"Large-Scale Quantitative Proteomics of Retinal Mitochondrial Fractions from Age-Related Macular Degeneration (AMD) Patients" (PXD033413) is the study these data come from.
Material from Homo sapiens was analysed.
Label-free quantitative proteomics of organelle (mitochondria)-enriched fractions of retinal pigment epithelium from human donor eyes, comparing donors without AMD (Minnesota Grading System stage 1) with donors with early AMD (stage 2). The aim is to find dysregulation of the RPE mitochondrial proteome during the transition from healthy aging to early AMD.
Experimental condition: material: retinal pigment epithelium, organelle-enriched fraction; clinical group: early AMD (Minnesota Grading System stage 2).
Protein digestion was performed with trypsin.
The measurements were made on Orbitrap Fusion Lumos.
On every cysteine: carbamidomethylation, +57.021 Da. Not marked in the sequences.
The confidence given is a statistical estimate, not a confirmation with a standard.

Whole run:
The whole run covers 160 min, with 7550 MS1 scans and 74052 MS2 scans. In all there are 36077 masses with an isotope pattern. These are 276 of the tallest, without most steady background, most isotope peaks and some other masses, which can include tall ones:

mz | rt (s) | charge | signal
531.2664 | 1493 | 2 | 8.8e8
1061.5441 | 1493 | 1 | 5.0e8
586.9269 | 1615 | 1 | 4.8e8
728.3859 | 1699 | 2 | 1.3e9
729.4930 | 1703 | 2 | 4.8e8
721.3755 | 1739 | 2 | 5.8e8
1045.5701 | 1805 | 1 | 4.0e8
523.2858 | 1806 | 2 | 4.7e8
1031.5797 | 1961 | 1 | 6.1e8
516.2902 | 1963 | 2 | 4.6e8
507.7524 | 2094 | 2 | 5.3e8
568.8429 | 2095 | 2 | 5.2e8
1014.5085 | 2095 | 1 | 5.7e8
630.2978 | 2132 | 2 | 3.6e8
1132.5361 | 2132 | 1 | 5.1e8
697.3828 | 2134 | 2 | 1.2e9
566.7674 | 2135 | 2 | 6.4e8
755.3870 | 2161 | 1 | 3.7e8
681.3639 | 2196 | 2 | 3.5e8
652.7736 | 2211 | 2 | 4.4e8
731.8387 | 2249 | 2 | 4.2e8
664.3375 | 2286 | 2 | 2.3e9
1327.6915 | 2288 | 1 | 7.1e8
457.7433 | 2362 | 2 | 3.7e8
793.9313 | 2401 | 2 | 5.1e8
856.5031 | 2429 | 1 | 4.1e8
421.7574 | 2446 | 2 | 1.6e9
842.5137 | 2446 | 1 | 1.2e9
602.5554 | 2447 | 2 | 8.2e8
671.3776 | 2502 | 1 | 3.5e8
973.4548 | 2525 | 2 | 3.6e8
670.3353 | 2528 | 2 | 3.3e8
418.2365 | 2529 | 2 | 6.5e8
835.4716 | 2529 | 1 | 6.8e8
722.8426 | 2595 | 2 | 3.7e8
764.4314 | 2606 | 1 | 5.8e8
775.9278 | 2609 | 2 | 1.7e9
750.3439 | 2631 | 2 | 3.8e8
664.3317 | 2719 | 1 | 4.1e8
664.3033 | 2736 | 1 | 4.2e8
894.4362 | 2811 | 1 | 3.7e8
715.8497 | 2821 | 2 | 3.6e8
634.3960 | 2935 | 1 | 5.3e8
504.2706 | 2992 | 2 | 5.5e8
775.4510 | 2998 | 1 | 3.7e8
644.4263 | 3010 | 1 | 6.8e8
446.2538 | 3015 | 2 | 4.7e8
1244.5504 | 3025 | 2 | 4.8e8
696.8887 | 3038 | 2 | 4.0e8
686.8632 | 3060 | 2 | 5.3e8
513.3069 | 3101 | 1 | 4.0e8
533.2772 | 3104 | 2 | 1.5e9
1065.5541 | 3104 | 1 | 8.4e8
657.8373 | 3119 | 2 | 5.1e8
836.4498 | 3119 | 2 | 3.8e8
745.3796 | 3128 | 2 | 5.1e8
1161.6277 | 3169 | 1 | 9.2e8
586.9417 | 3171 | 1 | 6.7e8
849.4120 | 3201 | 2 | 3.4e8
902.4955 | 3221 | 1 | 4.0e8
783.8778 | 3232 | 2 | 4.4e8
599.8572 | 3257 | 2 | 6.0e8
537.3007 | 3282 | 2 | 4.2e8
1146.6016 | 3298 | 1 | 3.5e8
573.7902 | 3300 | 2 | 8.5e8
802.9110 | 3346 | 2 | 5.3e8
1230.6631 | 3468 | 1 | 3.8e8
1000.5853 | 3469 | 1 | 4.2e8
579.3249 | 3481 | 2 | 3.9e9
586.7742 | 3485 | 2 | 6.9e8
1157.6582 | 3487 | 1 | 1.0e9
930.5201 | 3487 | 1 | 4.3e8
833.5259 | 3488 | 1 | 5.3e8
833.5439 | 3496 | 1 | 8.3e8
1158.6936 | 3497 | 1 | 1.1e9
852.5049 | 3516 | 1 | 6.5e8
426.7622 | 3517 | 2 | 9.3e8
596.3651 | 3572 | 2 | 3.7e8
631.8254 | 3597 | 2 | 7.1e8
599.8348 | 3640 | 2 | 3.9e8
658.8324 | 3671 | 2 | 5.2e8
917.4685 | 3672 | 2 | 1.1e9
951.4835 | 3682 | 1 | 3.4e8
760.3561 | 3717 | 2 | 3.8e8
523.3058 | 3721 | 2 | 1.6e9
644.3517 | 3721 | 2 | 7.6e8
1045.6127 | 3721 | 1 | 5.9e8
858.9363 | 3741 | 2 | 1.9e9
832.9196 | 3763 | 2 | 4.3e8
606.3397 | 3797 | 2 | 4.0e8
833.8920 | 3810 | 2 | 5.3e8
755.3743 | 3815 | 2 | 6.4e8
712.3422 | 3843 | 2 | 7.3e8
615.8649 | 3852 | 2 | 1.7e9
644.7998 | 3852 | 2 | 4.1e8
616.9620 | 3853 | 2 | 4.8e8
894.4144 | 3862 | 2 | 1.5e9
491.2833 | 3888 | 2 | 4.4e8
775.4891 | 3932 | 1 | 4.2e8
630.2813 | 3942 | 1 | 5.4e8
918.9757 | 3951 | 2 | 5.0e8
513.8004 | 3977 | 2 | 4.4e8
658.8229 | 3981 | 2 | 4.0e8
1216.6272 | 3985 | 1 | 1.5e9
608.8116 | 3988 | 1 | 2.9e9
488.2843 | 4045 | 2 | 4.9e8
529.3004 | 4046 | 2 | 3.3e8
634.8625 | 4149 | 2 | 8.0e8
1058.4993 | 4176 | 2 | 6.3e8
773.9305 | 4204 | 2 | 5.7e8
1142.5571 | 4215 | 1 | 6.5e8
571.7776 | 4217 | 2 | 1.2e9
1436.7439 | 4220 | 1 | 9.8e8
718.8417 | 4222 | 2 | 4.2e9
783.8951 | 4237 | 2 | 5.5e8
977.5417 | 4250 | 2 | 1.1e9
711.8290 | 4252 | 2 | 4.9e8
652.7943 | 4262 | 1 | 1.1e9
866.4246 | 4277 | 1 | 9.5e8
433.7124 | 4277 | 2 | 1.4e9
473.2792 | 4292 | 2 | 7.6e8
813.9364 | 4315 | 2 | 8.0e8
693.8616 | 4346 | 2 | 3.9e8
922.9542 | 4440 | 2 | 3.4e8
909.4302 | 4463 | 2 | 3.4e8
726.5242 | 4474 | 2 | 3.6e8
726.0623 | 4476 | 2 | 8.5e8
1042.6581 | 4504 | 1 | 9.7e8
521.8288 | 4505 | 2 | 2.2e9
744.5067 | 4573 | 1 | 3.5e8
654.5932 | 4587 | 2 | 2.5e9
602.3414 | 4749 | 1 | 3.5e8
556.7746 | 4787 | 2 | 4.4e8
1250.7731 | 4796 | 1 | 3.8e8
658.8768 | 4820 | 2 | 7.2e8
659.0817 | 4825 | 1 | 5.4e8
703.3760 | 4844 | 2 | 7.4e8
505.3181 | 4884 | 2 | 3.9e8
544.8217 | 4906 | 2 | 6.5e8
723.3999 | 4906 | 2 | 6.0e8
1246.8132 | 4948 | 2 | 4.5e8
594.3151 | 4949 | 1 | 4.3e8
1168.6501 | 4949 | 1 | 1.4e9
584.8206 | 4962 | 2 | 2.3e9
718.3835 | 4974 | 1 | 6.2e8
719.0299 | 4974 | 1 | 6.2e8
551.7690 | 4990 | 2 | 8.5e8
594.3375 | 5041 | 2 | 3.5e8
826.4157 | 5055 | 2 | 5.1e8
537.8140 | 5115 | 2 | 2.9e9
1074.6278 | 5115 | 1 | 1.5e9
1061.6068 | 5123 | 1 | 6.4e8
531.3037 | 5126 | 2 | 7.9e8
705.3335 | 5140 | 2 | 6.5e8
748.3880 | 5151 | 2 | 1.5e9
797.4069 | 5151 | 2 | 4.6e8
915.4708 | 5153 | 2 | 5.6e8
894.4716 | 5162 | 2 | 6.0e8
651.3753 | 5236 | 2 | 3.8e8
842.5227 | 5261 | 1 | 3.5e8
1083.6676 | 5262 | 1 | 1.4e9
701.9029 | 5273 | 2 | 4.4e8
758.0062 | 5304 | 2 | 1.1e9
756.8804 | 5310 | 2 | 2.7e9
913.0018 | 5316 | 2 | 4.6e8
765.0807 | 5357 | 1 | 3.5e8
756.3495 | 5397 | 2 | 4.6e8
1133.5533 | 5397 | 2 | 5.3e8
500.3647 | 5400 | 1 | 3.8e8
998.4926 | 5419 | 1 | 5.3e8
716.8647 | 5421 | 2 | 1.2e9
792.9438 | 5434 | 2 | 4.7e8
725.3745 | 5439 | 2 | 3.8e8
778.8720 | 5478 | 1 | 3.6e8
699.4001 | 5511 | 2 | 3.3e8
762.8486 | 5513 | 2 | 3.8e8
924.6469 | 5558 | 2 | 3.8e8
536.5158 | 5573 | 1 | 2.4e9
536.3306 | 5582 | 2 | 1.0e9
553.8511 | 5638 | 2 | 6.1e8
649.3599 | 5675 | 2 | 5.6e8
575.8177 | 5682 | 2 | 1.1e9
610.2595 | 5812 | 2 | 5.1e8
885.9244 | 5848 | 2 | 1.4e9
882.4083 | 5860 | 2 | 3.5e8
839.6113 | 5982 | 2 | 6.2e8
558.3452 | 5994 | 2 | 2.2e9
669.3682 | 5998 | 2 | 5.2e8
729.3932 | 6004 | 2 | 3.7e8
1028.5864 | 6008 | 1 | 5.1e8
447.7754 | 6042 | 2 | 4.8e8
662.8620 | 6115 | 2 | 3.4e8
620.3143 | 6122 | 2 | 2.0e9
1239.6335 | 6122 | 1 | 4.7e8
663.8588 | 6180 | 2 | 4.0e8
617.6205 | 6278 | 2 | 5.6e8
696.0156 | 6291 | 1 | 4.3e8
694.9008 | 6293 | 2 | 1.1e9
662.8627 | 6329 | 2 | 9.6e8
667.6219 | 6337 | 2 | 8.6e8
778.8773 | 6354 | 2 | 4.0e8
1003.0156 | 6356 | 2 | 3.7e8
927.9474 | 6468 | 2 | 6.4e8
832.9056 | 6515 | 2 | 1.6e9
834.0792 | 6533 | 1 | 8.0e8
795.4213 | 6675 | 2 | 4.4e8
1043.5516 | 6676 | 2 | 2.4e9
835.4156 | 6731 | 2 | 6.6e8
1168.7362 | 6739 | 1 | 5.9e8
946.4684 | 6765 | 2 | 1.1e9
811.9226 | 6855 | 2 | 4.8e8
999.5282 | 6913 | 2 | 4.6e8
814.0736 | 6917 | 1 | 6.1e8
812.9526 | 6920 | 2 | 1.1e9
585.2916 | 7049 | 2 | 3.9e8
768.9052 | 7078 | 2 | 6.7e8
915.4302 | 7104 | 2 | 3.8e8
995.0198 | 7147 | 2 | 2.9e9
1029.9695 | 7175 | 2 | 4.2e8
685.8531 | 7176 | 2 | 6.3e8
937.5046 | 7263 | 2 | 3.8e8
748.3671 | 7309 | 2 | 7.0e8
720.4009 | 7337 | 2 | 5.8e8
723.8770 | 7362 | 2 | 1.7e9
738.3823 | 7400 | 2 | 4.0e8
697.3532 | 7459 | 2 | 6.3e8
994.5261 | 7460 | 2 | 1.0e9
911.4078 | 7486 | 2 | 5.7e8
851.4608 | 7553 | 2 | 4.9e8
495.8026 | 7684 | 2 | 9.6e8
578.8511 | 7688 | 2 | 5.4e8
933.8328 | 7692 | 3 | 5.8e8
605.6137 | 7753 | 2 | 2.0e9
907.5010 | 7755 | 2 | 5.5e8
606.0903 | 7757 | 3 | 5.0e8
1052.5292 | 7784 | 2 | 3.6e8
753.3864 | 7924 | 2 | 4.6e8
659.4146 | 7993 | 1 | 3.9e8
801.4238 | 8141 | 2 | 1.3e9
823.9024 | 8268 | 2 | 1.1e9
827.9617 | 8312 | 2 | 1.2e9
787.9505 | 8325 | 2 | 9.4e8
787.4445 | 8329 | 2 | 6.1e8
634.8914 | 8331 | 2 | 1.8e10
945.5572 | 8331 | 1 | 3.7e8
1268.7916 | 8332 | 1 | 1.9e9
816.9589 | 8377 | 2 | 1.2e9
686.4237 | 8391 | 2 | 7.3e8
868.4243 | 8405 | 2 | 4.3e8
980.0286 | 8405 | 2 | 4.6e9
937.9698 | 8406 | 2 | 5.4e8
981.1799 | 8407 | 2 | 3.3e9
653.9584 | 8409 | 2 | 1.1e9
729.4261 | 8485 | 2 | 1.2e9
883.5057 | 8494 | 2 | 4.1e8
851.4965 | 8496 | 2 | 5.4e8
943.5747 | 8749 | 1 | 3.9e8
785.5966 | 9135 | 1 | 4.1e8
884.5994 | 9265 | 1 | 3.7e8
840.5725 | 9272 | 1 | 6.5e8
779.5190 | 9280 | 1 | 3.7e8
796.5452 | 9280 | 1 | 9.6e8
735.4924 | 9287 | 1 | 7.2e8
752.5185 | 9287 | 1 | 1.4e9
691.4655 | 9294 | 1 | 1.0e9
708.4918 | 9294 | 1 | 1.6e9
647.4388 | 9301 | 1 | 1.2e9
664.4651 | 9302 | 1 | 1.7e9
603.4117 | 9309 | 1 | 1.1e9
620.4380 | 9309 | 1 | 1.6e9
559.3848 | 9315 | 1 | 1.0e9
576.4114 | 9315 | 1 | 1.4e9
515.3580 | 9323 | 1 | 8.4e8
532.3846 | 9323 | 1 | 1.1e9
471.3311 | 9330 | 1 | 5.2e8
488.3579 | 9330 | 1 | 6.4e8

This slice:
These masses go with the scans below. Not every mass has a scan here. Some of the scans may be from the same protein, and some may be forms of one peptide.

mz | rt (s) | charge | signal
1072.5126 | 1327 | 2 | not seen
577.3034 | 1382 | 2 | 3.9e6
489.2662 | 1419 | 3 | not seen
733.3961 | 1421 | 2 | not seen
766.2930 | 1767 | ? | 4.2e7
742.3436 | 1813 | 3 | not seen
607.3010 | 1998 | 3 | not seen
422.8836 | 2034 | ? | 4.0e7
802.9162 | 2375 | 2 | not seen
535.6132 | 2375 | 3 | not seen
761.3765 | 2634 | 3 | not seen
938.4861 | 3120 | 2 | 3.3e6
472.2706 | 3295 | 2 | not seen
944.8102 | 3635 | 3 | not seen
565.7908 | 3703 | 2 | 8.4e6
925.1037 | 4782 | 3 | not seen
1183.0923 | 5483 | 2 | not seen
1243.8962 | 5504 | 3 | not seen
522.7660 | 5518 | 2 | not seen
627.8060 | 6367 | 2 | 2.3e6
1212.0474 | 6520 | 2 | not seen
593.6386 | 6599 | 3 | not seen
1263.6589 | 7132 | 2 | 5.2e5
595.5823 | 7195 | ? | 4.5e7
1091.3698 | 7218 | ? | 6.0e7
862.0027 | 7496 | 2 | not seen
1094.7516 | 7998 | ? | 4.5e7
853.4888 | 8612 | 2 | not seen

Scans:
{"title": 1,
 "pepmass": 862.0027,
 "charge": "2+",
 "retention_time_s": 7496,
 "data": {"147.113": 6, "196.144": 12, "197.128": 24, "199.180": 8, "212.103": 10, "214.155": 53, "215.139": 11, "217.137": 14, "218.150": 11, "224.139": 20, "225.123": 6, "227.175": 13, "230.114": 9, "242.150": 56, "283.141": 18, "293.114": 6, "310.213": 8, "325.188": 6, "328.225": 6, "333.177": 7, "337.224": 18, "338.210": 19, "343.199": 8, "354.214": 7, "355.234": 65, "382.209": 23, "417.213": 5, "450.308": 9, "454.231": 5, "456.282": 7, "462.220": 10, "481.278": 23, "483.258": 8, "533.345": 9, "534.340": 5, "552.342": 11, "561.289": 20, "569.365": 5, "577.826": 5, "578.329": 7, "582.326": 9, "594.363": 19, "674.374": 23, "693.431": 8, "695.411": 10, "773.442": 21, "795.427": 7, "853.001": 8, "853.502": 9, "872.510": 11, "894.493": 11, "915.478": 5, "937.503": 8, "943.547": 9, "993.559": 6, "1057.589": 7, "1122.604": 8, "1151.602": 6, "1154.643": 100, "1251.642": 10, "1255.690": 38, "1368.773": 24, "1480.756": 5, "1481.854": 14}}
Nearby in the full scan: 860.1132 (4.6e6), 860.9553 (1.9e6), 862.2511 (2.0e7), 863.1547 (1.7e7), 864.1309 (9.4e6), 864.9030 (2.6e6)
Rank 1: QLLLTPNAVVIVEDAK
P(correct): 99%
Fragment matches: 1154.643 -> y11 | 355.234 -> b3 | 242.150 -> b2 | 214.155 -> a2 | 1255.690 -> y12 | 1368.773 -> y13 | 197.128 -> LT-H2O internal | 382.209 -> PNAV internal | 674.374 -> y6 | 481.278 -> PNAVV internal | 773.442 -> y7 | 224.139 -> b2-H2O | 561.289 -> y5 | 594.363 -> PNAVVI internal | 338.210 -> b3-NH3 | 283.141 -> PNA internal | 337.224 -> b3-H2O | 1481.854 -> y14 | 227.175 -> LL internal | 215.139 -> LT internal | 218.150 -> y2 | 552.342 -> b5-NH3 | 872.510 -> y8 | 212.103 -> PN internal | 462.220 -> y4 | 853.502 -> prec-H2O 2+ isotope | 450.308 -> b4-H2O | 943.547 -> y9 | 310.213 -> LLT-H2O internal | 853.001 -> prec-H2O 2+ | 199.180 -> LL-CO internal | 1057.589 -> y10 | 333.177 -> y3 | 578.329 -> y11 2+ isotope | 225.123 -> b2-NH3 | 328.225 -> LLT internal | 147.113 -> y1 | 569.365 -> b5 | 577.826 -> y11 2+

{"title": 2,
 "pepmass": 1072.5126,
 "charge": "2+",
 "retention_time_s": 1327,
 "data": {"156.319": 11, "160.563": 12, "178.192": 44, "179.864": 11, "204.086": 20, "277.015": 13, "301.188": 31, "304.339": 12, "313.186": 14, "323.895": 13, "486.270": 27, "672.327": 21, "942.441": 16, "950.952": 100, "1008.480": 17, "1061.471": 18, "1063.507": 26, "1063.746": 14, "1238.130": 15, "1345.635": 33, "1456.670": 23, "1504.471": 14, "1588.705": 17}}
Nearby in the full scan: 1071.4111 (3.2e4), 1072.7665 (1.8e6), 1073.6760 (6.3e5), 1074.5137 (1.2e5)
Rank 1: KDPSKN[+0.9840]QGGGLSSSGAGEGQGPK
P(correct): 80%
Other candidates: KDPSKNQ[+0.9840]GGGLSSSGAGEGQGPK (10%); something else (10%)
The doubt is over which residue is modified.
Fragment matches (first sequence): 950.952 -> b21 2+ | 1345.635 -> y16 | 301.188 -> y3 | 486.270 -> y5 | 1063.507 -> prec-H2O 2+ | 1456.670 -> y17-NH3 | 672.327 -> y7 | 1061.471 -> y12 | 1008.480 -> y22 2+ | 1588.705 -> y18 | 942.441 -> y21-NH3 2+ | 313.186 -> a3

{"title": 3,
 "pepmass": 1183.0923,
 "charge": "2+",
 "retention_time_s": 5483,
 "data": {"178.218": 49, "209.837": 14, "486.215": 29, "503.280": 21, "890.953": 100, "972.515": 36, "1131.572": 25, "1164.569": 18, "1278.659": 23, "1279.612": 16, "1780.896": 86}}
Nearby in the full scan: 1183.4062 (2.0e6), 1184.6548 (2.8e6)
Rank 1: EDIQVPPGNGNIGNMQVVAVEGK
P(correct): 60%
Other candidates: something else (40%)
Fragment matches: 890.953 -> y18 2+ | 1780.896 -> y18 | 486.215 -> b4 | 1131.572 -> y11 | 503.280 -> y5

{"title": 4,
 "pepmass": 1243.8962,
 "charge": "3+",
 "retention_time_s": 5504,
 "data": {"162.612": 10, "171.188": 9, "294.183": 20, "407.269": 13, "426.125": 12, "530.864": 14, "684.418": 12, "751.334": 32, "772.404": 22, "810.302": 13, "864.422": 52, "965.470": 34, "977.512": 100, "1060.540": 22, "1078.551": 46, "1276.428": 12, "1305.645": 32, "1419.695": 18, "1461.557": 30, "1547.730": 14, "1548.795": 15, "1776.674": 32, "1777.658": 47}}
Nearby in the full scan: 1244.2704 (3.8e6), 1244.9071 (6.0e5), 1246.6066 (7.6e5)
Rank 1: KPEDWDEEMDGEWEPPVIQNP[+15.9949]EYKGEWKPR
P(correct): 25%
Other candidates: something else (75%)
Fragment matches: 977.512 -> y16 2+ | 1776.674 -> b14 | 1305.645 -> y10 | 1461.557 -> b12 | 772.404 -> y6 | 294.183 -> PPV internal | 1419.695 -> y11 | 1547.730 -> y12

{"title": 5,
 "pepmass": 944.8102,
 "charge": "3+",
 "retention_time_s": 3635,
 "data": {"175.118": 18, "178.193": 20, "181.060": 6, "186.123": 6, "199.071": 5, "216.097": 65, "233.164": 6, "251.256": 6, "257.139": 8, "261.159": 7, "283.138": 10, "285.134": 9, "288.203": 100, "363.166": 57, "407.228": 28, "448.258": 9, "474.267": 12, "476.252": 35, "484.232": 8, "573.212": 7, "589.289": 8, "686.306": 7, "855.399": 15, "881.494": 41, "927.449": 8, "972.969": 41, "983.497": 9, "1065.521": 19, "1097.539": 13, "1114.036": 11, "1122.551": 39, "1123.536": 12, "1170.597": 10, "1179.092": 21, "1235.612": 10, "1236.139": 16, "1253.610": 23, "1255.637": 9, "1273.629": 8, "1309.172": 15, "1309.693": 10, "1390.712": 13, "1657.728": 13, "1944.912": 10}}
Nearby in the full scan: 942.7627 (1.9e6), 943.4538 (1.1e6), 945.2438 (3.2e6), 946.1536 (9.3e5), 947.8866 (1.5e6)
Rank 1: SQFLINGKPFYFHGVNKHEDADIR
P(correct): 99%
Fragment matches: 288.203 -> y2 | 216.097 -> b2 | 363.166 -> b3 | 972.969 -> y16 2+ | 1122.551 -> b19 2+ | 476.252 -> b4 | 1253.610 -> y11 | 1179.092 -> y20 2+ | 1065.521 -> y18 2+ | 175.118 -> y1 | 1309.172 -> y22 2+ | 855.399 -> y7 | 1097.539 -> y9 | 474.267 -> y4 | 1114.036 -> b19-NH3 2+ | 1235.612 -> y21 2+ | 1170.597 -> y20-NH3 2+ | 1944.912 -> y16 | 285.134 -> FH internal | 448.258 -> a4 | 983.497 -> y8 | 257.139 -> FH-CO internal | 589.289 -> y5 | 261.159 -> FL internal | 186.123 -> GK internal | 233.164 -> FL-CO internal | 199.071 -> b2-NH3

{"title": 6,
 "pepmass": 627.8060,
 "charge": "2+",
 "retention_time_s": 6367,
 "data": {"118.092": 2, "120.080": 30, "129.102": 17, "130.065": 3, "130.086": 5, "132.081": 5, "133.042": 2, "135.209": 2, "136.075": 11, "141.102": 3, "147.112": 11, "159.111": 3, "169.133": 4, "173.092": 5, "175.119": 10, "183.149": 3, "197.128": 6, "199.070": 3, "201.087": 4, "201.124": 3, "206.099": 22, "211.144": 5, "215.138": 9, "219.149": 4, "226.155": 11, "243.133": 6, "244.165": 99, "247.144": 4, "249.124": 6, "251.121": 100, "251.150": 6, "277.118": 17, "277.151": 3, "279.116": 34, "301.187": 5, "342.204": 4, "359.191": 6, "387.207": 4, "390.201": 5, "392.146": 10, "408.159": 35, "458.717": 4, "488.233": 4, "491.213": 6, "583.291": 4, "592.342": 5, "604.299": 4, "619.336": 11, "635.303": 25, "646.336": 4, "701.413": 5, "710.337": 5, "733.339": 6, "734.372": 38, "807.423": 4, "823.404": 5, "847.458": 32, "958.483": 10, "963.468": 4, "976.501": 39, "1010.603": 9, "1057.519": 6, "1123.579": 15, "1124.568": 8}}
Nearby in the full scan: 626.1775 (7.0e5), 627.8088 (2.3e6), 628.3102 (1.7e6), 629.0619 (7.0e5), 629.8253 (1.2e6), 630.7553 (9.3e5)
Rank 1: MFEIVFEDPK
P(correct): 99%
Fragment matches: 251.121 -> a2 | 244.165 -> y2 | 976.501 -> y8 | 734.372 -> y6 | 408.159 -> b3 | 279.116 -> b2 | 847.458 -> y7 | 120.080 -> F immonium | 635.303 -> y5 | 277.118 -> FE internal | 129.102 -> y1-H2O | 1123.579 -> y9 | 147.112 -> y1 | 226.155 -> y2-H2O | 958.483 -> y8-H2O | 392.146 -> FED internal | 215.138 -> EI-CO internal | 243.133 -> EI internal | 249.124 -> FE-CO internal | 359.191 -> y3 | 491.213 -> VFED internal | 390.201 -> FEI internal | 130.086 -> y1-NH3 | 488.233 -> y4 | 219.149 -> VF-CO internal | 342.204 -> EIV internal | 247.144 -> VF internal

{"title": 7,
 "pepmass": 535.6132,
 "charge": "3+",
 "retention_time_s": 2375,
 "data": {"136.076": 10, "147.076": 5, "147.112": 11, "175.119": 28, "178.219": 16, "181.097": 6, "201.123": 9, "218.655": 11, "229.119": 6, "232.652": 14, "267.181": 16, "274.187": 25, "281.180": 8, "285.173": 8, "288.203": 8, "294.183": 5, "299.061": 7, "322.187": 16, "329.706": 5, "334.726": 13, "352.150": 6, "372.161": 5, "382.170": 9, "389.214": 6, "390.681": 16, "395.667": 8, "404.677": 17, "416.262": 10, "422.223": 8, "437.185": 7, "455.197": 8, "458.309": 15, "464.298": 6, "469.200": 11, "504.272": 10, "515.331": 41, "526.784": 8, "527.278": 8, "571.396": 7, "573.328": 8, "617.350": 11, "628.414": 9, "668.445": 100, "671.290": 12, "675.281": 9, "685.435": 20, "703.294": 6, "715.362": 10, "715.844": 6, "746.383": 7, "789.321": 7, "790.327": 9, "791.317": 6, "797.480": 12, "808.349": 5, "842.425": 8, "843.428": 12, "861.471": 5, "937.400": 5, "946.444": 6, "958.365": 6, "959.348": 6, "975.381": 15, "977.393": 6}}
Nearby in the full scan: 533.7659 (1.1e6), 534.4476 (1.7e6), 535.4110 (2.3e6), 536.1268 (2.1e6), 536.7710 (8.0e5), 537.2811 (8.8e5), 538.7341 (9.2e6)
Rank 1: FSHNGQHEPLGLLR
P(correct): 99%
Fragment matches: 668.445 -> y6 | 175.119 -> y1 | 404.677 -> b7 2+ | 458.309 -> y4 | 334.726 -> y6 2+ | 671.290 -> b6 | 797.480 -> y7 | 469.200 -> b8 2+ | 288.203 -> y2 | 571.396 -> y5 | 791.317 -> b7-NH3 | 937.400 -> b8 | 808.349 -> b7

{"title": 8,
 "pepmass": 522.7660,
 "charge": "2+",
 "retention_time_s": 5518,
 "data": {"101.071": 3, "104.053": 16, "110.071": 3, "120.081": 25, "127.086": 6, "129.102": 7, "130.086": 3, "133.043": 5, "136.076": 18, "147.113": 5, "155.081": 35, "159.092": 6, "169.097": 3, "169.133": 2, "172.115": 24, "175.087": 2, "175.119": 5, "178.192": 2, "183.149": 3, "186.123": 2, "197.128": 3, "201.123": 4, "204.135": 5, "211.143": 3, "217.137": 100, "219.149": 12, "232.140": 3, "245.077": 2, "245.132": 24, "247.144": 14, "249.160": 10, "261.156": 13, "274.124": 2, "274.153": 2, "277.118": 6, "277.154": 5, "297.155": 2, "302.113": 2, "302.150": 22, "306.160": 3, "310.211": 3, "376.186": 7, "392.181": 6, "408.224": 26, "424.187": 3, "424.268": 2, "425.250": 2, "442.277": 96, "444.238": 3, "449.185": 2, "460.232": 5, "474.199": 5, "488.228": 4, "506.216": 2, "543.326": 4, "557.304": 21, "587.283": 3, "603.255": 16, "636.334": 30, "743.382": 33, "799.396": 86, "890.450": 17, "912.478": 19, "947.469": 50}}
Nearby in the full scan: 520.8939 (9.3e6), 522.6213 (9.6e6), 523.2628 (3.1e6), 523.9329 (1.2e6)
Rank 1: PGFWDPIGR
P(correct): 99%
Fragment matches: 442.277 -> y4 | 947.469 -> y8 | 155.081 -> b2 | 743.382 -> y6 | 120.081 -> F immonium | 302.150 -> b3 | 557.304 -> y5 | 890.450 -> y7 | 603.255 -> b5 | 127.086 -> a2 | 159.092 -> W immonium | 175.119 -> y1 | 460.232 -> a4 | 488.228 -> b4 | 211.143 -> PI internal | 183.149 -> PI-CO internal | 232.140 -> y2 | 425.250 -> y4-NH3 | 274.153 -> a3 | 302.113 -> WD internal | 424.268 -> y4-H2O

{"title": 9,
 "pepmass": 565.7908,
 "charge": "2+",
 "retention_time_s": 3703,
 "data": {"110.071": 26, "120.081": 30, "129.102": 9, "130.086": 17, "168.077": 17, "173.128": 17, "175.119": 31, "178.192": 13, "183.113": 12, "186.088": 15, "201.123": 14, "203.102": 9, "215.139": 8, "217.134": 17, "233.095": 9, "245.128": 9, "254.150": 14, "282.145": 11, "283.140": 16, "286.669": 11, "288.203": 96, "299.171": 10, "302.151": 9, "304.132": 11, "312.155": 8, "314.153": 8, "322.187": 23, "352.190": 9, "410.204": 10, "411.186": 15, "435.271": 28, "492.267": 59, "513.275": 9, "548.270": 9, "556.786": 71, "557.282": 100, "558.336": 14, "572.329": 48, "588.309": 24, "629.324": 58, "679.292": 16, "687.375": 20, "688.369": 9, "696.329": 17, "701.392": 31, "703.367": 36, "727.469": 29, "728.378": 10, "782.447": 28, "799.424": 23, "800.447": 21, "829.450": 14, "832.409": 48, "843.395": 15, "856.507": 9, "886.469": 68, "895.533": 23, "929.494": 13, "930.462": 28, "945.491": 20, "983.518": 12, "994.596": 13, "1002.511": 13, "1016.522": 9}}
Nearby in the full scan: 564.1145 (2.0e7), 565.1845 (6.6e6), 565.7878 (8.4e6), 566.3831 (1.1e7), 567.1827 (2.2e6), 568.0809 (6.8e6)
Rank 1: QGIEMHLFR
P(correct): 99%
Fragment matches: 557.282 -> prec-NH3 2+ | 556.786 -> prec-H2O 2+ | 832.409 -> y6 | 572.329 -> y4 | 703.367 -> y5 | 175.119 -> y1 | 120.081 -> F immonium | 435.271 -> y3 | 110.071 -> H immonium | 322.187 -> y2 | 945.491 -> y7 | 168.077 -> b2-H2O | 679.292 -> b6-NH3 | 186.088 -> b2 | 411.186 -> b4-NH3 | 1002.511 -> y8 | 286.669 -> y4 2+ | 282.145 -> b3-NH3 | 299.171 -> b3 | 410.204 -> b4-H2O | 352.190 -> y5 2+
Looks chimeric with: FPGQLNADLR, charge 2, m/z 565.80; its peaks: 245.128 -> b2 | 288.203 -> y2 | 302.151 -> b3 | 588.309 -> y5 | 701.392 -> y6 | 829.450 -> y7 | 843.395 -> b8 | 886.469 -> y8

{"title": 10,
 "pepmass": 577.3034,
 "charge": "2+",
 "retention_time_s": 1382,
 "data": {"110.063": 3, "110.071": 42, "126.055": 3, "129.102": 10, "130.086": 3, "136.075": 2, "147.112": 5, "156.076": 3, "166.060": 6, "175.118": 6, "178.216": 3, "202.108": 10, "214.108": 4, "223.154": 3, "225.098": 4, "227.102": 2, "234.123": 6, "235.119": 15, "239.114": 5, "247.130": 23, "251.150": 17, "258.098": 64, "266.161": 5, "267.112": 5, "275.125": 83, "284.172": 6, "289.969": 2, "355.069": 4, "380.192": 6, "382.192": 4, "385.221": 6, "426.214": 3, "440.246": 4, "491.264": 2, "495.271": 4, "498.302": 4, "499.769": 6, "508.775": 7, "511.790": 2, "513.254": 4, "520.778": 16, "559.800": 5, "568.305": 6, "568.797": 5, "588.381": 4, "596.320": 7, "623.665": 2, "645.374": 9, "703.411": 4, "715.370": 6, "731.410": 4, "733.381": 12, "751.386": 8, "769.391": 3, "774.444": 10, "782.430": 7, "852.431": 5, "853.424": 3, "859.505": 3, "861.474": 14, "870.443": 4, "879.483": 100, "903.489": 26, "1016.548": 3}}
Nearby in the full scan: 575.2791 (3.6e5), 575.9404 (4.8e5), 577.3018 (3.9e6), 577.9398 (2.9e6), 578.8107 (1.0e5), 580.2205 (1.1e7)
Rank 1: HHPHFLTHK
P(correct): 99%
Fragment matches: 879.483 -> y7 | 275.125 -> b2 | 110.071 -> H immonium | 247.130 -> a2 | 235.119 -> HP internal | 861.474 -> y7-H2O | 733.381 -> PHFLTH internal | 129.102 -> y1-H2O | 645.374 -> y5 | 751.386 -> b6-H2O | 596.320 -> PHFLT internal | 508.775 -> y8 2+ | 782.430 -> y6 | 284.172 -> y2 | 499.769 -> y8-H2O 2+ | 568.305 -> prec-H2O 2+ | 385.221 -> y3 | 852.431 -> b7-H2O | 147.112 -> y1 | 266.161 -> y2-H2O | 239.114 -> TH internal | 568.797 -> prec-NH3 2+ | 498.302 -> y4 | 495.271 -> PHFL internal | 440.246 -> y7 2+ | 870.443 -> b7 | 1016.548 -> y8 | 130.086 -> y1-NH3 | 769.391 -> b6

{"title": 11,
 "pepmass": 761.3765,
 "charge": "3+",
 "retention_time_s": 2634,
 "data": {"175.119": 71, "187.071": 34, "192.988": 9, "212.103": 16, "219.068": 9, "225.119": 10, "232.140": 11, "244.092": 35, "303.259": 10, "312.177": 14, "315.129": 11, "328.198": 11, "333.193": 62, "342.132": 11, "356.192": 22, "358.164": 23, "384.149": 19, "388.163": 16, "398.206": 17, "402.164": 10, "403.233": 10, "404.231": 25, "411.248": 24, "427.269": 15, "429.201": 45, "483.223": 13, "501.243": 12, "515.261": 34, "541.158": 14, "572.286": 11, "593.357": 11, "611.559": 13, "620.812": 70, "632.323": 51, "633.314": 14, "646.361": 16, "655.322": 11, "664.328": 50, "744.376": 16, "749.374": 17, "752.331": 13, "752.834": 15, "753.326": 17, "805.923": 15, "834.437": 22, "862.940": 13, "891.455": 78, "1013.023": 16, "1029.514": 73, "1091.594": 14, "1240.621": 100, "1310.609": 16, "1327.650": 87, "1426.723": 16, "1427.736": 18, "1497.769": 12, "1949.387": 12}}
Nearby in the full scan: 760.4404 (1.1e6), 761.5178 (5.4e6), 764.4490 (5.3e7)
Rank 1: AGEGSVGGGLAVSPNPGDKPMTQR
P(correct): 99%
Fragment matches: 1240.621 -> y11 | 1327.650 -> y12 | 891.455 -> y18 2+ | 1029.514 -> y9 | 175.119 -> y1 | 620.812 -> y11 2+ | 632.323 -> y5 | 664.328 -> y12 2+ | 244.092 -> GEG internal | 515.261 -> y9 2+ | 187.071 -> GE internal | 404.231 -> y3 | 834.437 -> y16 2+ | 384.149 -> b5-H2O | 1427.736 -> y13 isotope | 749.374 -> y14 2+ | 398.206 -> VSPN internal | 1426.723 -> y13 | 1013.023 -> y21 2+ | 212.103 -> PN internal | 1310.609 -> y12-NH3 | 805.923 -> y15 2+ | 862.940 -> y17 2+ | 483.223 -> b6-H2O | 1497.769 -> y14 | 501.243 -> b6 | 315.129 -> b4 | 655.322 -> y12-H2O 2+ | 572.286 -> y10 2+ | 402.164 -> b5

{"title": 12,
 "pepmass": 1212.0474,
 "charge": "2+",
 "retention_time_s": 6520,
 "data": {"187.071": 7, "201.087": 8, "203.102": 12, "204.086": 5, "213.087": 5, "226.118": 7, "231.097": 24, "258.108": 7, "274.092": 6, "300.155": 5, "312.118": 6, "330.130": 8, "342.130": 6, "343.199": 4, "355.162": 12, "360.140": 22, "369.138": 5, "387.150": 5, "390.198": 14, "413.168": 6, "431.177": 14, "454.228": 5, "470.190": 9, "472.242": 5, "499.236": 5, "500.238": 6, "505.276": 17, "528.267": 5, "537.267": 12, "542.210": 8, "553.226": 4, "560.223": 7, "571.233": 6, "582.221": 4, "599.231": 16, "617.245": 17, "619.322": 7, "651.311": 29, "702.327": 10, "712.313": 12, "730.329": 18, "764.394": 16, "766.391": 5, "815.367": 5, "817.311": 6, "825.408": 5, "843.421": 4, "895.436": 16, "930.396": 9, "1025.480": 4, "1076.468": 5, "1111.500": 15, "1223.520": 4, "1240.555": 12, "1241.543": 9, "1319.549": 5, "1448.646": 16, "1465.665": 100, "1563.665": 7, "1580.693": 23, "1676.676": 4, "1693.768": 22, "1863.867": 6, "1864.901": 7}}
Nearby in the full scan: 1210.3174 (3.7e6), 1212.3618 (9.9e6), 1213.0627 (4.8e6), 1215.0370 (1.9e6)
Rank 1: TEEAEGILDPQESEMLNFNEK
P(correct): 99%
Fragment matches: 1465.665 -> y12 | 651.311 -> y5 | 231.097 -> b2 | 1580.693 -> y13 | 360.140 -> b3 | 1693.768 -> y14 | 730.329 -> b7 | 617.245 -> b6 | 764.394 -> y6 | 895.436 -> y7 | 599.231 -> b6-H2O | 1448.646 -> y12-NH3 | 1111.500 -> y9 | 431.177 -> b4 | 390.198 -> y3 | 712.313 -> b7-H2O | 203.102 -> a2 | 355.162 -> PQE internal | 1240.555 -> y10 | 537.267 -> y4 | 702.327 -> a7 | 470.190 -> DPQE internal | 542.210 -> b5-H2O | 330.130 -> EEA internal | 201.087 -> EA internal | 1563.665 -> y13-NH3 | 187.071 -> EG internal | 560.223 -> b5 | 258.108 -> QE internal | 226.118 -> PQ internal | 342.130 -> b3-H2O | 1863.867 -> y16 | 571.233 -> PQESE internal | 312.118 -> EEA-H2O internal | 413.168 -> b4-H2O | 300.155 -> EGI internal | 454.228 -> LDPQ internal | 387.150 -> EAEG internal | 213.087 -> b2-H2O | 825.408 -> b8-H2O | 1223.520 -> y10-NH3 | 843.421 -> b8

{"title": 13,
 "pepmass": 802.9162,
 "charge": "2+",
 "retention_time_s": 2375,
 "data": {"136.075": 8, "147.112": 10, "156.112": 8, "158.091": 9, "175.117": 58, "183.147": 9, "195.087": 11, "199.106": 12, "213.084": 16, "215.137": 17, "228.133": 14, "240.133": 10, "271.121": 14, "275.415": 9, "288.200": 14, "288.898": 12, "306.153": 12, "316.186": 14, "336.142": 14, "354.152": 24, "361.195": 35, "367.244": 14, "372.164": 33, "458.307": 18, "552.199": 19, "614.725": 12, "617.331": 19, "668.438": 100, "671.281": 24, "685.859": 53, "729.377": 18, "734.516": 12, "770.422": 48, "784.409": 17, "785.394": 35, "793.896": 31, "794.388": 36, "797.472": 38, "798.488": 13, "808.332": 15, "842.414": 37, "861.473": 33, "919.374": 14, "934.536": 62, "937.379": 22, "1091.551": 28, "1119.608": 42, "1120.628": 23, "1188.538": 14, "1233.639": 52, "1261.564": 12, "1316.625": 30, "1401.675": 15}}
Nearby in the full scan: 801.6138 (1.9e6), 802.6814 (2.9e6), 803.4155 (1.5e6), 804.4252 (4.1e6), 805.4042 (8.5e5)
The same neutral mass as scan 7, in a different charge state and at about the same time. Shared peaks include that scan's b6, b7, b8, y1, y2, y4, y6 and y7.
Rank 1: FSHNGQHEPLGLLR
P(correct): 99%
Fragment matches: 668.438 -> y6 | 934.536 -> y8 | 175.117 -> y1 | 685.859 -> y12 2+ | 1119.608 -> y10 | 797.472 -> y7 | 794.388 -> prec-NH3 2+ | 372.164 -> b3 | 793.896 -> prec-H2O 2+ | 354.152 -> b3-H2O | 671.281 -> b6 | 937.379 -> b8 | 617.331 -> y11 2+ | 458.307 -> y4 | 729.377 -> y13 2+ | 808.332 -> b7 | 288.200 -> y2 | 919.374 -> b8-H2O | 158.091 -> y1-NH3

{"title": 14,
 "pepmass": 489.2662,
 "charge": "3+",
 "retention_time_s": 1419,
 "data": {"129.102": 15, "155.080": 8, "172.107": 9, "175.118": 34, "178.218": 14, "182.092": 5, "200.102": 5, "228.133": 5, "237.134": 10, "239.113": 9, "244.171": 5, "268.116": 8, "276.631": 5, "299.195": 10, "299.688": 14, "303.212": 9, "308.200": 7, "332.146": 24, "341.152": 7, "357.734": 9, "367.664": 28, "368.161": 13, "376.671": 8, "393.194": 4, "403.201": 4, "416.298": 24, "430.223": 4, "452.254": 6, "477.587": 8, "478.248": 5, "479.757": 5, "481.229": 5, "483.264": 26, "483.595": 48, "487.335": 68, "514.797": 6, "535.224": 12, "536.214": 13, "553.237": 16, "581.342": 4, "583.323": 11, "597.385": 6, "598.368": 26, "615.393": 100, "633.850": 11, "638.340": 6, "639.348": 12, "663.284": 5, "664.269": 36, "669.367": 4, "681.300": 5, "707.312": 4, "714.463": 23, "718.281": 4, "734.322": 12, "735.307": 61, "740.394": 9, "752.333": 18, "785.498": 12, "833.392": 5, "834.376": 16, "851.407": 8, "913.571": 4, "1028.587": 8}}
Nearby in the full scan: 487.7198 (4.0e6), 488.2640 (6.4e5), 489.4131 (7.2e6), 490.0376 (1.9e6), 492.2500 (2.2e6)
Rank 1: QATHDQAVQALKR
P(correct): 99%
Fragment matches: 615.393 -> y5 | 487.335 -> y4 | 735.307 -> b7-NH3 | 483.595 -> prec-NH3 3+ | 664.269 -> b6-NH3 | 175.118 -> y1 | 367.664 -> b7-H2O 2+ | 483.264 -> prec-H2O 3+ | 598.368 -> y5-NH3 | 332.146 -> b6-H2O 2+ | 416.298 -> y3 | 714.463 -> y6 | 752.333 -> b7 | 834.376 -> b8-NH3 | 553.237 -> b5 | 299.688 -> y5-NH3 2+ | 368.161 -> b7-NH3 2+ | 536.214 -> b5-NH3 | 785.498 -> y7 | 734.322 -> b7-H2O | 535.224 -> b5-H2O | 583.323 -> y10 2+ | 633.850 -> y11 2+ | 303.212 -> y2 | 239.113 -> TH internal | 172.107 -> a2 | 357.734 -> y6 2+ | 376.671 -> b7 2+ | 1028.587 -> y9 | 268.116 -> b5-H2O 2+ | 851.407 -> b8 | 341.152 -> b6 2+ | 308.200 -> y5 2+ | 514.797 -> y9 2+ | 663.284 -> b6-H2O | 833.392 -> b8-H2O | 244.171 -> y4 2+ | 228.133 -> VQ internal | 182.092 -> b2-H2O | 200.102 -> b2 | 681.300 -> b6 | 481.229 -> b9-H2O 2+ | 913.571 -> y8 | 669.367 -> y12 2+

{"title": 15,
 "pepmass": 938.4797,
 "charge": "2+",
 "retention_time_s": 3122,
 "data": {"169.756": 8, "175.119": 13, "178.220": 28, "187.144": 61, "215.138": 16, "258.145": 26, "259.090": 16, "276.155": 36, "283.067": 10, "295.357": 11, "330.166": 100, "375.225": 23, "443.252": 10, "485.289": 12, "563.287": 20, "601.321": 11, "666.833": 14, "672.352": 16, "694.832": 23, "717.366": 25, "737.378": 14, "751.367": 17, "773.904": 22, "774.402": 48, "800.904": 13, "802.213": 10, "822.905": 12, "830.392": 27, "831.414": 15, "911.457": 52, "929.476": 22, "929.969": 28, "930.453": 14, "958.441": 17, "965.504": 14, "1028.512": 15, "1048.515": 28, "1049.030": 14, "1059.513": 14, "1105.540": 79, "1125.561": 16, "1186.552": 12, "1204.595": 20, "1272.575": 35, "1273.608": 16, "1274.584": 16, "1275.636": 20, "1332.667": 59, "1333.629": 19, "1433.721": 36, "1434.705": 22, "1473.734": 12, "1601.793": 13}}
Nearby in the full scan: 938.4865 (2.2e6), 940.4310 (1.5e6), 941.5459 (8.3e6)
Rank 1: TLDLTGAVGHHGDNLVEK
P(correct): 99%
Fragment matches: 330.166 -> b3 | 1105.540 -> y10 | 187.144 -> a2 | 1332.667 -> y13 | 911.457 -> y8 | 774.402 -> y7 | 276.155 -> y2 | 1433.721 -> y14 | 929.969 -> prec-NH3 2+ | 1048.515 -> y9 | 258.145 -> y2-H2O | 717.366 -> y6 | 694.832 -> b14 2+ | 375.225 -> y3 | 773.904 -> y15 2+ | 929.476 -> prec-H2O 2+ | 1275.636 -> y12 | 1204.595 -> y11 | 751.367 -> b15 2+ | 215.138 -> b2 | 672.352 -> b7 | 831.414 -> y16 2+ | 666.833 -> y13 2+ | 965.504 -> b10 | 800.904 -> b16 2+ | 822.905 -> y16-NH3 2+ | 601.321 -> b6 | 443.252 -> b4

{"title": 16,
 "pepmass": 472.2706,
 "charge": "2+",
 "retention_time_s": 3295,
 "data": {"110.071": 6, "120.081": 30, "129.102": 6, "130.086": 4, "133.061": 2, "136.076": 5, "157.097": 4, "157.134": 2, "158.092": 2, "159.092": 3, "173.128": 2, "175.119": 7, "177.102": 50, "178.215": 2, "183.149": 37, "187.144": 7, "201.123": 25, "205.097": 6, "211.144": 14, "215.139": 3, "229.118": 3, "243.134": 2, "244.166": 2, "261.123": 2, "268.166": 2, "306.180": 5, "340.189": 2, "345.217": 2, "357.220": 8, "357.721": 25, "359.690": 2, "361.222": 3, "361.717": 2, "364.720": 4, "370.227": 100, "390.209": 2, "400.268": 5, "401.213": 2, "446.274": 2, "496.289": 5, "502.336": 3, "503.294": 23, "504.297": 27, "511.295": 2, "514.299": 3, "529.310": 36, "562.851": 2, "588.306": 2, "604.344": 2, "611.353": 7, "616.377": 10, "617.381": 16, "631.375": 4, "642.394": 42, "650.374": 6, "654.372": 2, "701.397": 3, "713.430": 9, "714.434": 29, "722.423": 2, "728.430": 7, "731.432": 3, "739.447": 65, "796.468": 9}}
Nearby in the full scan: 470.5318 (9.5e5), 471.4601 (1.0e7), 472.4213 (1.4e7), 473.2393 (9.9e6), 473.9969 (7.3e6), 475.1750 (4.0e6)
Rank 1: FGKPELPR
P(correct): 98%
Fragment matches: 370.227 -> y6 2+ | 739.447 -> y6 | 177.102 -> a2 | 183.149 -> LP-CO internal | 120.081 -> F immonium | 211.144 -> LP internal | 796.468 -> y7 | 611.353 -> y5 | 175.119 -> y1 | 205.097 -> b2 | 306.180 -> y5 2+ | 496.289 -> y4-H2O | 215.139 -> EL-CO internal | 361.222 -> y6-H2O 2+ | 514.299 -> y4 | 158.092 -> y1-NH3 | 722.423 -> y6-NH3 | 340.189 -> PEL internal | 361.717 -> y6-NH3 2+ | 243.134 -> EL internal

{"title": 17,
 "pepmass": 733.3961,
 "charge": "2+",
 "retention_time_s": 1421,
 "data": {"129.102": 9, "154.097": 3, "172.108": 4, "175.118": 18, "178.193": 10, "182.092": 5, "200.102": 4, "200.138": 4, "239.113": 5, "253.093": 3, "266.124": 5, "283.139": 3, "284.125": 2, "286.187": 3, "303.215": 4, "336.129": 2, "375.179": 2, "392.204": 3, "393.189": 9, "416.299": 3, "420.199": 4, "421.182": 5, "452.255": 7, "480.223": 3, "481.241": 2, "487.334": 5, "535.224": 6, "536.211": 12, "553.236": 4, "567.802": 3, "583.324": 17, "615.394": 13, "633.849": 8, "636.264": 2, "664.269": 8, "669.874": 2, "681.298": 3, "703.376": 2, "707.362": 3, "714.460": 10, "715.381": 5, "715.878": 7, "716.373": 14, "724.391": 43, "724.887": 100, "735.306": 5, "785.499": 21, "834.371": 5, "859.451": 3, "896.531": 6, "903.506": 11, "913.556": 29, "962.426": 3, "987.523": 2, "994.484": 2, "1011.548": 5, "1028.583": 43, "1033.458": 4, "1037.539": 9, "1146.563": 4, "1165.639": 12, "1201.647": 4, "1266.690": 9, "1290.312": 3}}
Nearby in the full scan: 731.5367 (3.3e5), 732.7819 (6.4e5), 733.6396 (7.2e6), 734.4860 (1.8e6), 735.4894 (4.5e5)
Same neutral mass as scan 14, at another charge and at about the same time. Recurring here: scan 14's y4, y5, y6, y7, y8, y9, y10 2+ and y11 2+.
Rank 1: QATHDQAVQALKR
P(correct): 99%
Fragment matches: 724.887 -> prec-NH3 2+ | 724.391 -> prec-H2O 2+ | 1028.583 -> y9 | 913.556 -> y8 | 785.499 -> y7 | 175.118 -> y1 | 583.324 -> y10 2+ | 615.394 -> y5 | 1165.639 -> y10 | 536.211 -> b5-NH3 | 714.460 -> y6 | 1266.690 -> y11 | 633.849 -> y11 2+ | 664.269 -> b6-NH3 | 535.224 -> b5-H2O | 896.531 -> y8-NH3 | 1011.548 -> y9-NH3 | 735.306 -> b7-NH3 | 182.092 -> b2-H2O | 834.371 -> b8-NH3 | 421.182 -> b4-NH3 | 239.113 -> TH internal | 487.334 -> y4 | 553.236 -> b5 | 420.199 -> b4-H2O | 200.102 -> b2 | 172.108 -> a2 | 303.215 -> y2 | 416.299 -> y3 | 283.139 -> b3-H2O | 286.187 -> y2-NH3 | 962.426 -> b9-NH3 | 253.093 -> HD internal | 681.298 -> b6 | 284.125 -> b3-NH3

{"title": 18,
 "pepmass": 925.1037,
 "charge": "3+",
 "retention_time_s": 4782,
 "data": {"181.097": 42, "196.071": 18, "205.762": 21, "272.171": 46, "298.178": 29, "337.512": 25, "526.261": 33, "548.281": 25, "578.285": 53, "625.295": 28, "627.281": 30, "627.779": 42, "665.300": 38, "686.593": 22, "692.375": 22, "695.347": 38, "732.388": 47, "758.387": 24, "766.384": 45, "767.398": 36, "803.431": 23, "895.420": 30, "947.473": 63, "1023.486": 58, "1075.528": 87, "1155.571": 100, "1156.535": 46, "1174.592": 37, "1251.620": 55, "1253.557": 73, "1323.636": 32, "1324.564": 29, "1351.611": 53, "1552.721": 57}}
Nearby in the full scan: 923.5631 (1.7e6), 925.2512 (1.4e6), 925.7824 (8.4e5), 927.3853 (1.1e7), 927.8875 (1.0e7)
Rank 1: STPTHTPQDSLTGVGGDVQEAFAQSSR
P(correct): 90%
Fragment matches: 1023.486 -> y9 | 1351.611 -> y13 | 766.384 -> y7 | 695.347 -> y6 | 1323.636 -> b13 | 895.420 -> y8 | 625.295 -> b6 | 548.281 -> y5

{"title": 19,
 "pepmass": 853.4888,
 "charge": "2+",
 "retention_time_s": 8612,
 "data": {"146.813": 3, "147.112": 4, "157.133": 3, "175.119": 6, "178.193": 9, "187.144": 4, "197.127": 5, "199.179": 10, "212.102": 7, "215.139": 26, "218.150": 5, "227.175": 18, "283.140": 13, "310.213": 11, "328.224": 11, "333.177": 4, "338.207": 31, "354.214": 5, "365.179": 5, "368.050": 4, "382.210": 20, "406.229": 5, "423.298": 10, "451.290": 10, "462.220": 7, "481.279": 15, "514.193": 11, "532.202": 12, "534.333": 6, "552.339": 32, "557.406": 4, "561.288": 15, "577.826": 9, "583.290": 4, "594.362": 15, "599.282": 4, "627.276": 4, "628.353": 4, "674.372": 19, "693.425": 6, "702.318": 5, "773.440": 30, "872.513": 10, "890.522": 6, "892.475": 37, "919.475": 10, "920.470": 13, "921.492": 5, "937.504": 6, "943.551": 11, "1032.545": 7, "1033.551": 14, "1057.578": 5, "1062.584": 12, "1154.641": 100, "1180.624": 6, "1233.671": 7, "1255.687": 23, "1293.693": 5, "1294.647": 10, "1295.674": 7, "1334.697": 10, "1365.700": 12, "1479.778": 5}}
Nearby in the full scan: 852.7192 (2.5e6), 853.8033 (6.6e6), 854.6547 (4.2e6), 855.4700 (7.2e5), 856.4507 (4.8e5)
Compared with scan 1, this peptide measures about 17.03 Da lighter. Recurring here: that scan's y5, y6, y7, y8, y9, y11, y11 2+ and y12. Moved by the same mass: that scan's b3 to 338.207, b5 to 552.339.
Rank 1: [-17.0265]-QLLLTPNAVVIVEDAK
P(correct): 99%
Fragment matches: 1154.641 -> y11 | 552.339 -> b5 | 338.207 -> b3 | 773.440 -> y7 | 215.139 -> LT internal | 1255.687 -> y12 | 382.210 -> PNAV internal | 674.372 -> y6 | 227.175 -> LL internal | 481.279 -> PNAVV internal | 594.362 -> PNAVVI internal | 561.288 -> y5 | 283.140 -> PNA internal | 943.551 -> y9 | 328.224 -> LLT internal | 310.213 -> a3 | 872.513 -> y8 | 199.179 -> LL-CO internal | 451.290 -> b4 | 423.298 -> a4 | 577.826 -> y11 2+ | 462.220 -> y4 | 212.102 -> PN internal | 534.333 -> b5-H2O | 218.150 -> y2 | 197.127 -> a2 | 333.177 -> y3 | 628.353 -> y12 2+ | 147.112 -> y1 | 187.144 -> LT-CO internal

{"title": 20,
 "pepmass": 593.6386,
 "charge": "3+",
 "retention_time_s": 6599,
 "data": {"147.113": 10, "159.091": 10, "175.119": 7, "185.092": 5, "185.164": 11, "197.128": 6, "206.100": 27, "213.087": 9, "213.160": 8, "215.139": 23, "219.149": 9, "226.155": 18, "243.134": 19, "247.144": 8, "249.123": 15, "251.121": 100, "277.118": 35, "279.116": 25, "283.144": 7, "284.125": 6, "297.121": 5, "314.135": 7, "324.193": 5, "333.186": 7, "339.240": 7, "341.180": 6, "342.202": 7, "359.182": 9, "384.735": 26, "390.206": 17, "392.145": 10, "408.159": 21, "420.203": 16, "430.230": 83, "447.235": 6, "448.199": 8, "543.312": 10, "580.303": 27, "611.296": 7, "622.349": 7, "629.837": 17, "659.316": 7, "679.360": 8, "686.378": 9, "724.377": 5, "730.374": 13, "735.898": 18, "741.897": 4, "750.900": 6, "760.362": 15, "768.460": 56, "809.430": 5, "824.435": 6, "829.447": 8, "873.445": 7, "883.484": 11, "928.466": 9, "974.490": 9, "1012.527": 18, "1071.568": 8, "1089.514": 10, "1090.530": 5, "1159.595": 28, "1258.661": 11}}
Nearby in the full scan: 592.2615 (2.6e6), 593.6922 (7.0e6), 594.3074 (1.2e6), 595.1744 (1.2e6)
Compared with scan 6, this peptide measures about 524.30 Da heavier. Shared peaks include scan 6's b2, b3 and y1. Shifted by that mass: scan 6's y2 to 768.460 (y7 here), y3 to 883.484 (y8 here), y4 to 1012.527 (y9 here), y5 to 1159.595 (y10 here), y6 to 1258.661 (y11 here).
Rank 1: MFEIVFEDPKIPGEK
P(correct): 99%
Fragment matches: 251.121 -> a2 | 430.230 -> y4 | 768.460 -> y7 | 277.118 -> FE internal | 1159.595 -> y10 | 580.303 -> y10 2+ | 384.735 -> y7 2+ | 279.116 -> b2 | 215.139 -> EI-CO internal | 408.159 -> b3 | 243.134 -> EI internal | 1012.527 -> y9 | 226.155 -> PK internal | 629.837 -> y11 2+ | 249.123 -> FE-CO internal | 1258.661 -> y11 | 883.484 -> y8 | 185.164 -> IV-CO internal | 392.145 -> FED internal | 543.312 -> y5 | 147.113 -> y1 | 686.378 -> y12 2+ | 219.149 -> VF-CO internal | 213.087 -> DP internal | 213.160 -> IV internal | 247.144 -> VF internal | 342.202 -> EIV internal | 339.240 -> PKI internal | 750.900 -> y13 2+ | 341.180 -> DPK internal | 824.435 -> y14 2+ | 284.125 -> PGE internal | 185.092 -> DP-CO internal | 324.193 -> EIV-H2O internal | 741.897 -> y13-H2O 2+

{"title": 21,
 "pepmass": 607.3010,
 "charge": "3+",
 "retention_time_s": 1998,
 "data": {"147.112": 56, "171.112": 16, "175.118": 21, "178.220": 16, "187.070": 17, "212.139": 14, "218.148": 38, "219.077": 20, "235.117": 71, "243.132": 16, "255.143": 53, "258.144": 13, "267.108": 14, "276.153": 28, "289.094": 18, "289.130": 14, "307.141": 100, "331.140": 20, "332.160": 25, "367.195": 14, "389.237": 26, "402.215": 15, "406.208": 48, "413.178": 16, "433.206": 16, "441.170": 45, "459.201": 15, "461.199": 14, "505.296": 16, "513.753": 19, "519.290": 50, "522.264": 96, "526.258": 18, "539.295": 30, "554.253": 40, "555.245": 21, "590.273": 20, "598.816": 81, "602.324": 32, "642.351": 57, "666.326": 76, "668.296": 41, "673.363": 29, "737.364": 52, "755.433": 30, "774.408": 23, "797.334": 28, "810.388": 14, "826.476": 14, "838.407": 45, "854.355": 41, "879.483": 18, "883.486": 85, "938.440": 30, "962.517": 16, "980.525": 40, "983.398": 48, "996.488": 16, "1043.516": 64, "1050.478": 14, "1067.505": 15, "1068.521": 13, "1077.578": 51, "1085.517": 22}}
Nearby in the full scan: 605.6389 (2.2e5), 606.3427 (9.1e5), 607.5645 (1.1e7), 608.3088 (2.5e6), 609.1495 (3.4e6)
Rank 1: no reliable match

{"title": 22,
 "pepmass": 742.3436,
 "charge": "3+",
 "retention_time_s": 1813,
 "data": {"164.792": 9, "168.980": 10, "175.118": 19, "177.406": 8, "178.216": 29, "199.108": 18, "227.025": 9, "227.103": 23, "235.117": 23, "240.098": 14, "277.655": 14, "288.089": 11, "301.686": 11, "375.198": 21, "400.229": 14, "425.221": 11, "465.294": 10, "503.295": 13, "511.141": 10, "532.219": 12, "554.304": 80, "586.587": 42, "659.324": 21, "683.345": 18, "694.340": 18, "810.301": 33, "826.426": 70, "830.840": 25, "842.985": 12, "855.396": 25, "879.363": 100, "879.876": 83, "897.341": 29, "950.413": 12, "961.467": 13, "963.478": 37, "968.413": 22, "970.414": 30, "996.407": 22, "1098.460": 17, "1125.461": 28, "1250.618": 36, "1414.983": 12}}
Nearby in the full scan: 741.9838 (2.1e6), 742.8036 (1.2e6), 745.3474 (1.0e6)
Rank 1: KLPEPPDNEDEDEDVKAER
P(correct): 90%
Fragment matches: 879.363 -> y15 2+ | 830.840 -> y14 2+ | 375.198 -> y3 | 175.118 -> y1 | 961.467 -> y8 | 503.295 -> y4 | 301.686 -> y5 2+

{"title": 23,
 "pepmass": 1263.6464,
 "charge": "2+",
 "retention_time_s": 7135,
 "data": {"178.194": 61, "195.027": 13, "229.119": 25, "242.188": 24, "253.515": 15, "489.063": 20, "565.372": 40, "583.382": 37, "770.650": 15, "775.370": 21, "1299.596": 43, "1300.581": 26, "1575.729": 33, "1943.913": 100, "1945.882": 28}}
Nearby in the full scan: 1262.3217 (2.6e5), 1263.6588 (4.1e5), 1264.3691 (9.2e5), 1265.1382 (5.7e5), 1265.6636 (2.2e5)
Rank 1: EVLKLPTAVFEGPSFGYTEQSAR
P(correct): 60%
Other candidates: something else (40%)
Fragment matches: 1943.913 -> y18 | 1299.596 -> y12 | 565.372 -> b5-H2O | 583.382 -> b5 | 229.119 -> b2 | 242.188 -> LK internal

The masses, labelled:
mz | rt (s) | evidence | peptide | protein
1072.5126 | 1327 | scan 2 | KDPSKN[+0.9840]QGGGLSSSGAGEGQGPK (site uncertain) | EPRS1
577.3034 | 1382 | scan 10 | HHPHFLTHK | MYO1C
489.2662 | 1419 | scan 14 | QATHDQAVQALKR | SNTB2
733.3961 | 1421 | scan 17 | QATHDQAVQALKR | SNTB2
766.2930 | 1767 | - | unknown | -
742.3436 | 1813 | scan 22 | KLPEPPDNEDEDEDVKAER | ABCA5
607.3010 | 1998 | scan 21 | unknown | -
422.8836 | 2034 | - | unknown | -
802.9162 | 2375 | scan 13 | FSHNGQHEPLGLLR | BSPRY
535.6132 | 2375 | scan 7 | FSHNGQHEPLGLLR | BSPRY
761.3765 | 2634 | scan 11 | AGEGSVGGGLAVSPNPGDKPMTQR | FAM174A
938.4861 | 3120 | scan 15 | TLDLTGAVGHHGDNLVEK | SCFD2
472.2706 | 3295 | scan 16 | FGKPELPR | GAK
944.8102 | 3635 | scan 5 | SQFLINGKPFYFHGVNKHEDADIR | GUSB
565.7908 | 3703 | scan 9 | QGIEMHLFR | SNTB2
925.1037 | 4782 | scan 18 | STPTHTPQDSLTGVGGDVQEAFAQSSR | DTNA
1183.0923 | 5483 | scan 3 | EDIQVPPGNGNIGNMQVVAVEGK (uncertain) | ACBD5, if the peptide is right
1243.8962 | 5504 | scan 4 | KPEDWDEEMDGEWEPPVIQNP[+15.9949]EYKGEWKPR (only a guess) | CALR, if the peptide is right
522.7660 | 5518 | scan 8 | PGFWDPIGR | ACBD5 (or a close relative)
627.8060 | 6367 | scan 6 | MFEIVFEDPK | EPRS1
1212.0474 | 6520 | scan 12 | TEEAEGILDPQESEMLNFNEK | BSPRY
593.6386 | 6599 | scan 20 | MFEIVFEDPKIPGEK | EPRS1
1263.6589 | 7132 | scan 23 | EVLKLPTAVFEGPSFGYTEQSAR (uncertain) | DTNA, if the peptide is right
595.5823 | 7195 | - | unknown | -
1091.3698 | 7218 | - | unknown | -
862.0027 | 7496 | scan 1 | QLLLTPNAVVIVEDAK | MYO1C
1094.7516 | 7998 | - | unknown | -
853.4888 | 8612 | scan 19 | [-17.0265]-QLLLTPNAVVIVEDAK | MYO1C

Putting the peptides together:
- Scans 1, 10 and 19: 2 peptides of Unconventional myosin-Ic (MYO1C, O00159). These scans cover residues 519-527 and 939-954 of its 1063 residues.
- Scans 2, 6 and 20: 3 peptides of Bifunctional glutamate/proline--tRNA ligase (EPRS1, P07814). These scans cover residues 987-1009 and 1251-1265 of its 1512 residues.
- Scans 7, 12 and 13: 2 peptides of B box and SPRY domain-containing protein (BSPRY, Q5W0U4). These scans cover residues 187-207 and 336-349 of its 402 residues.
- Scans 9, 14 and 17: 2 peptides of Beta-2-syntrophin (SNTB2, Q13425). These scans cover residues 173-185 and 410-418 of its 540 residues.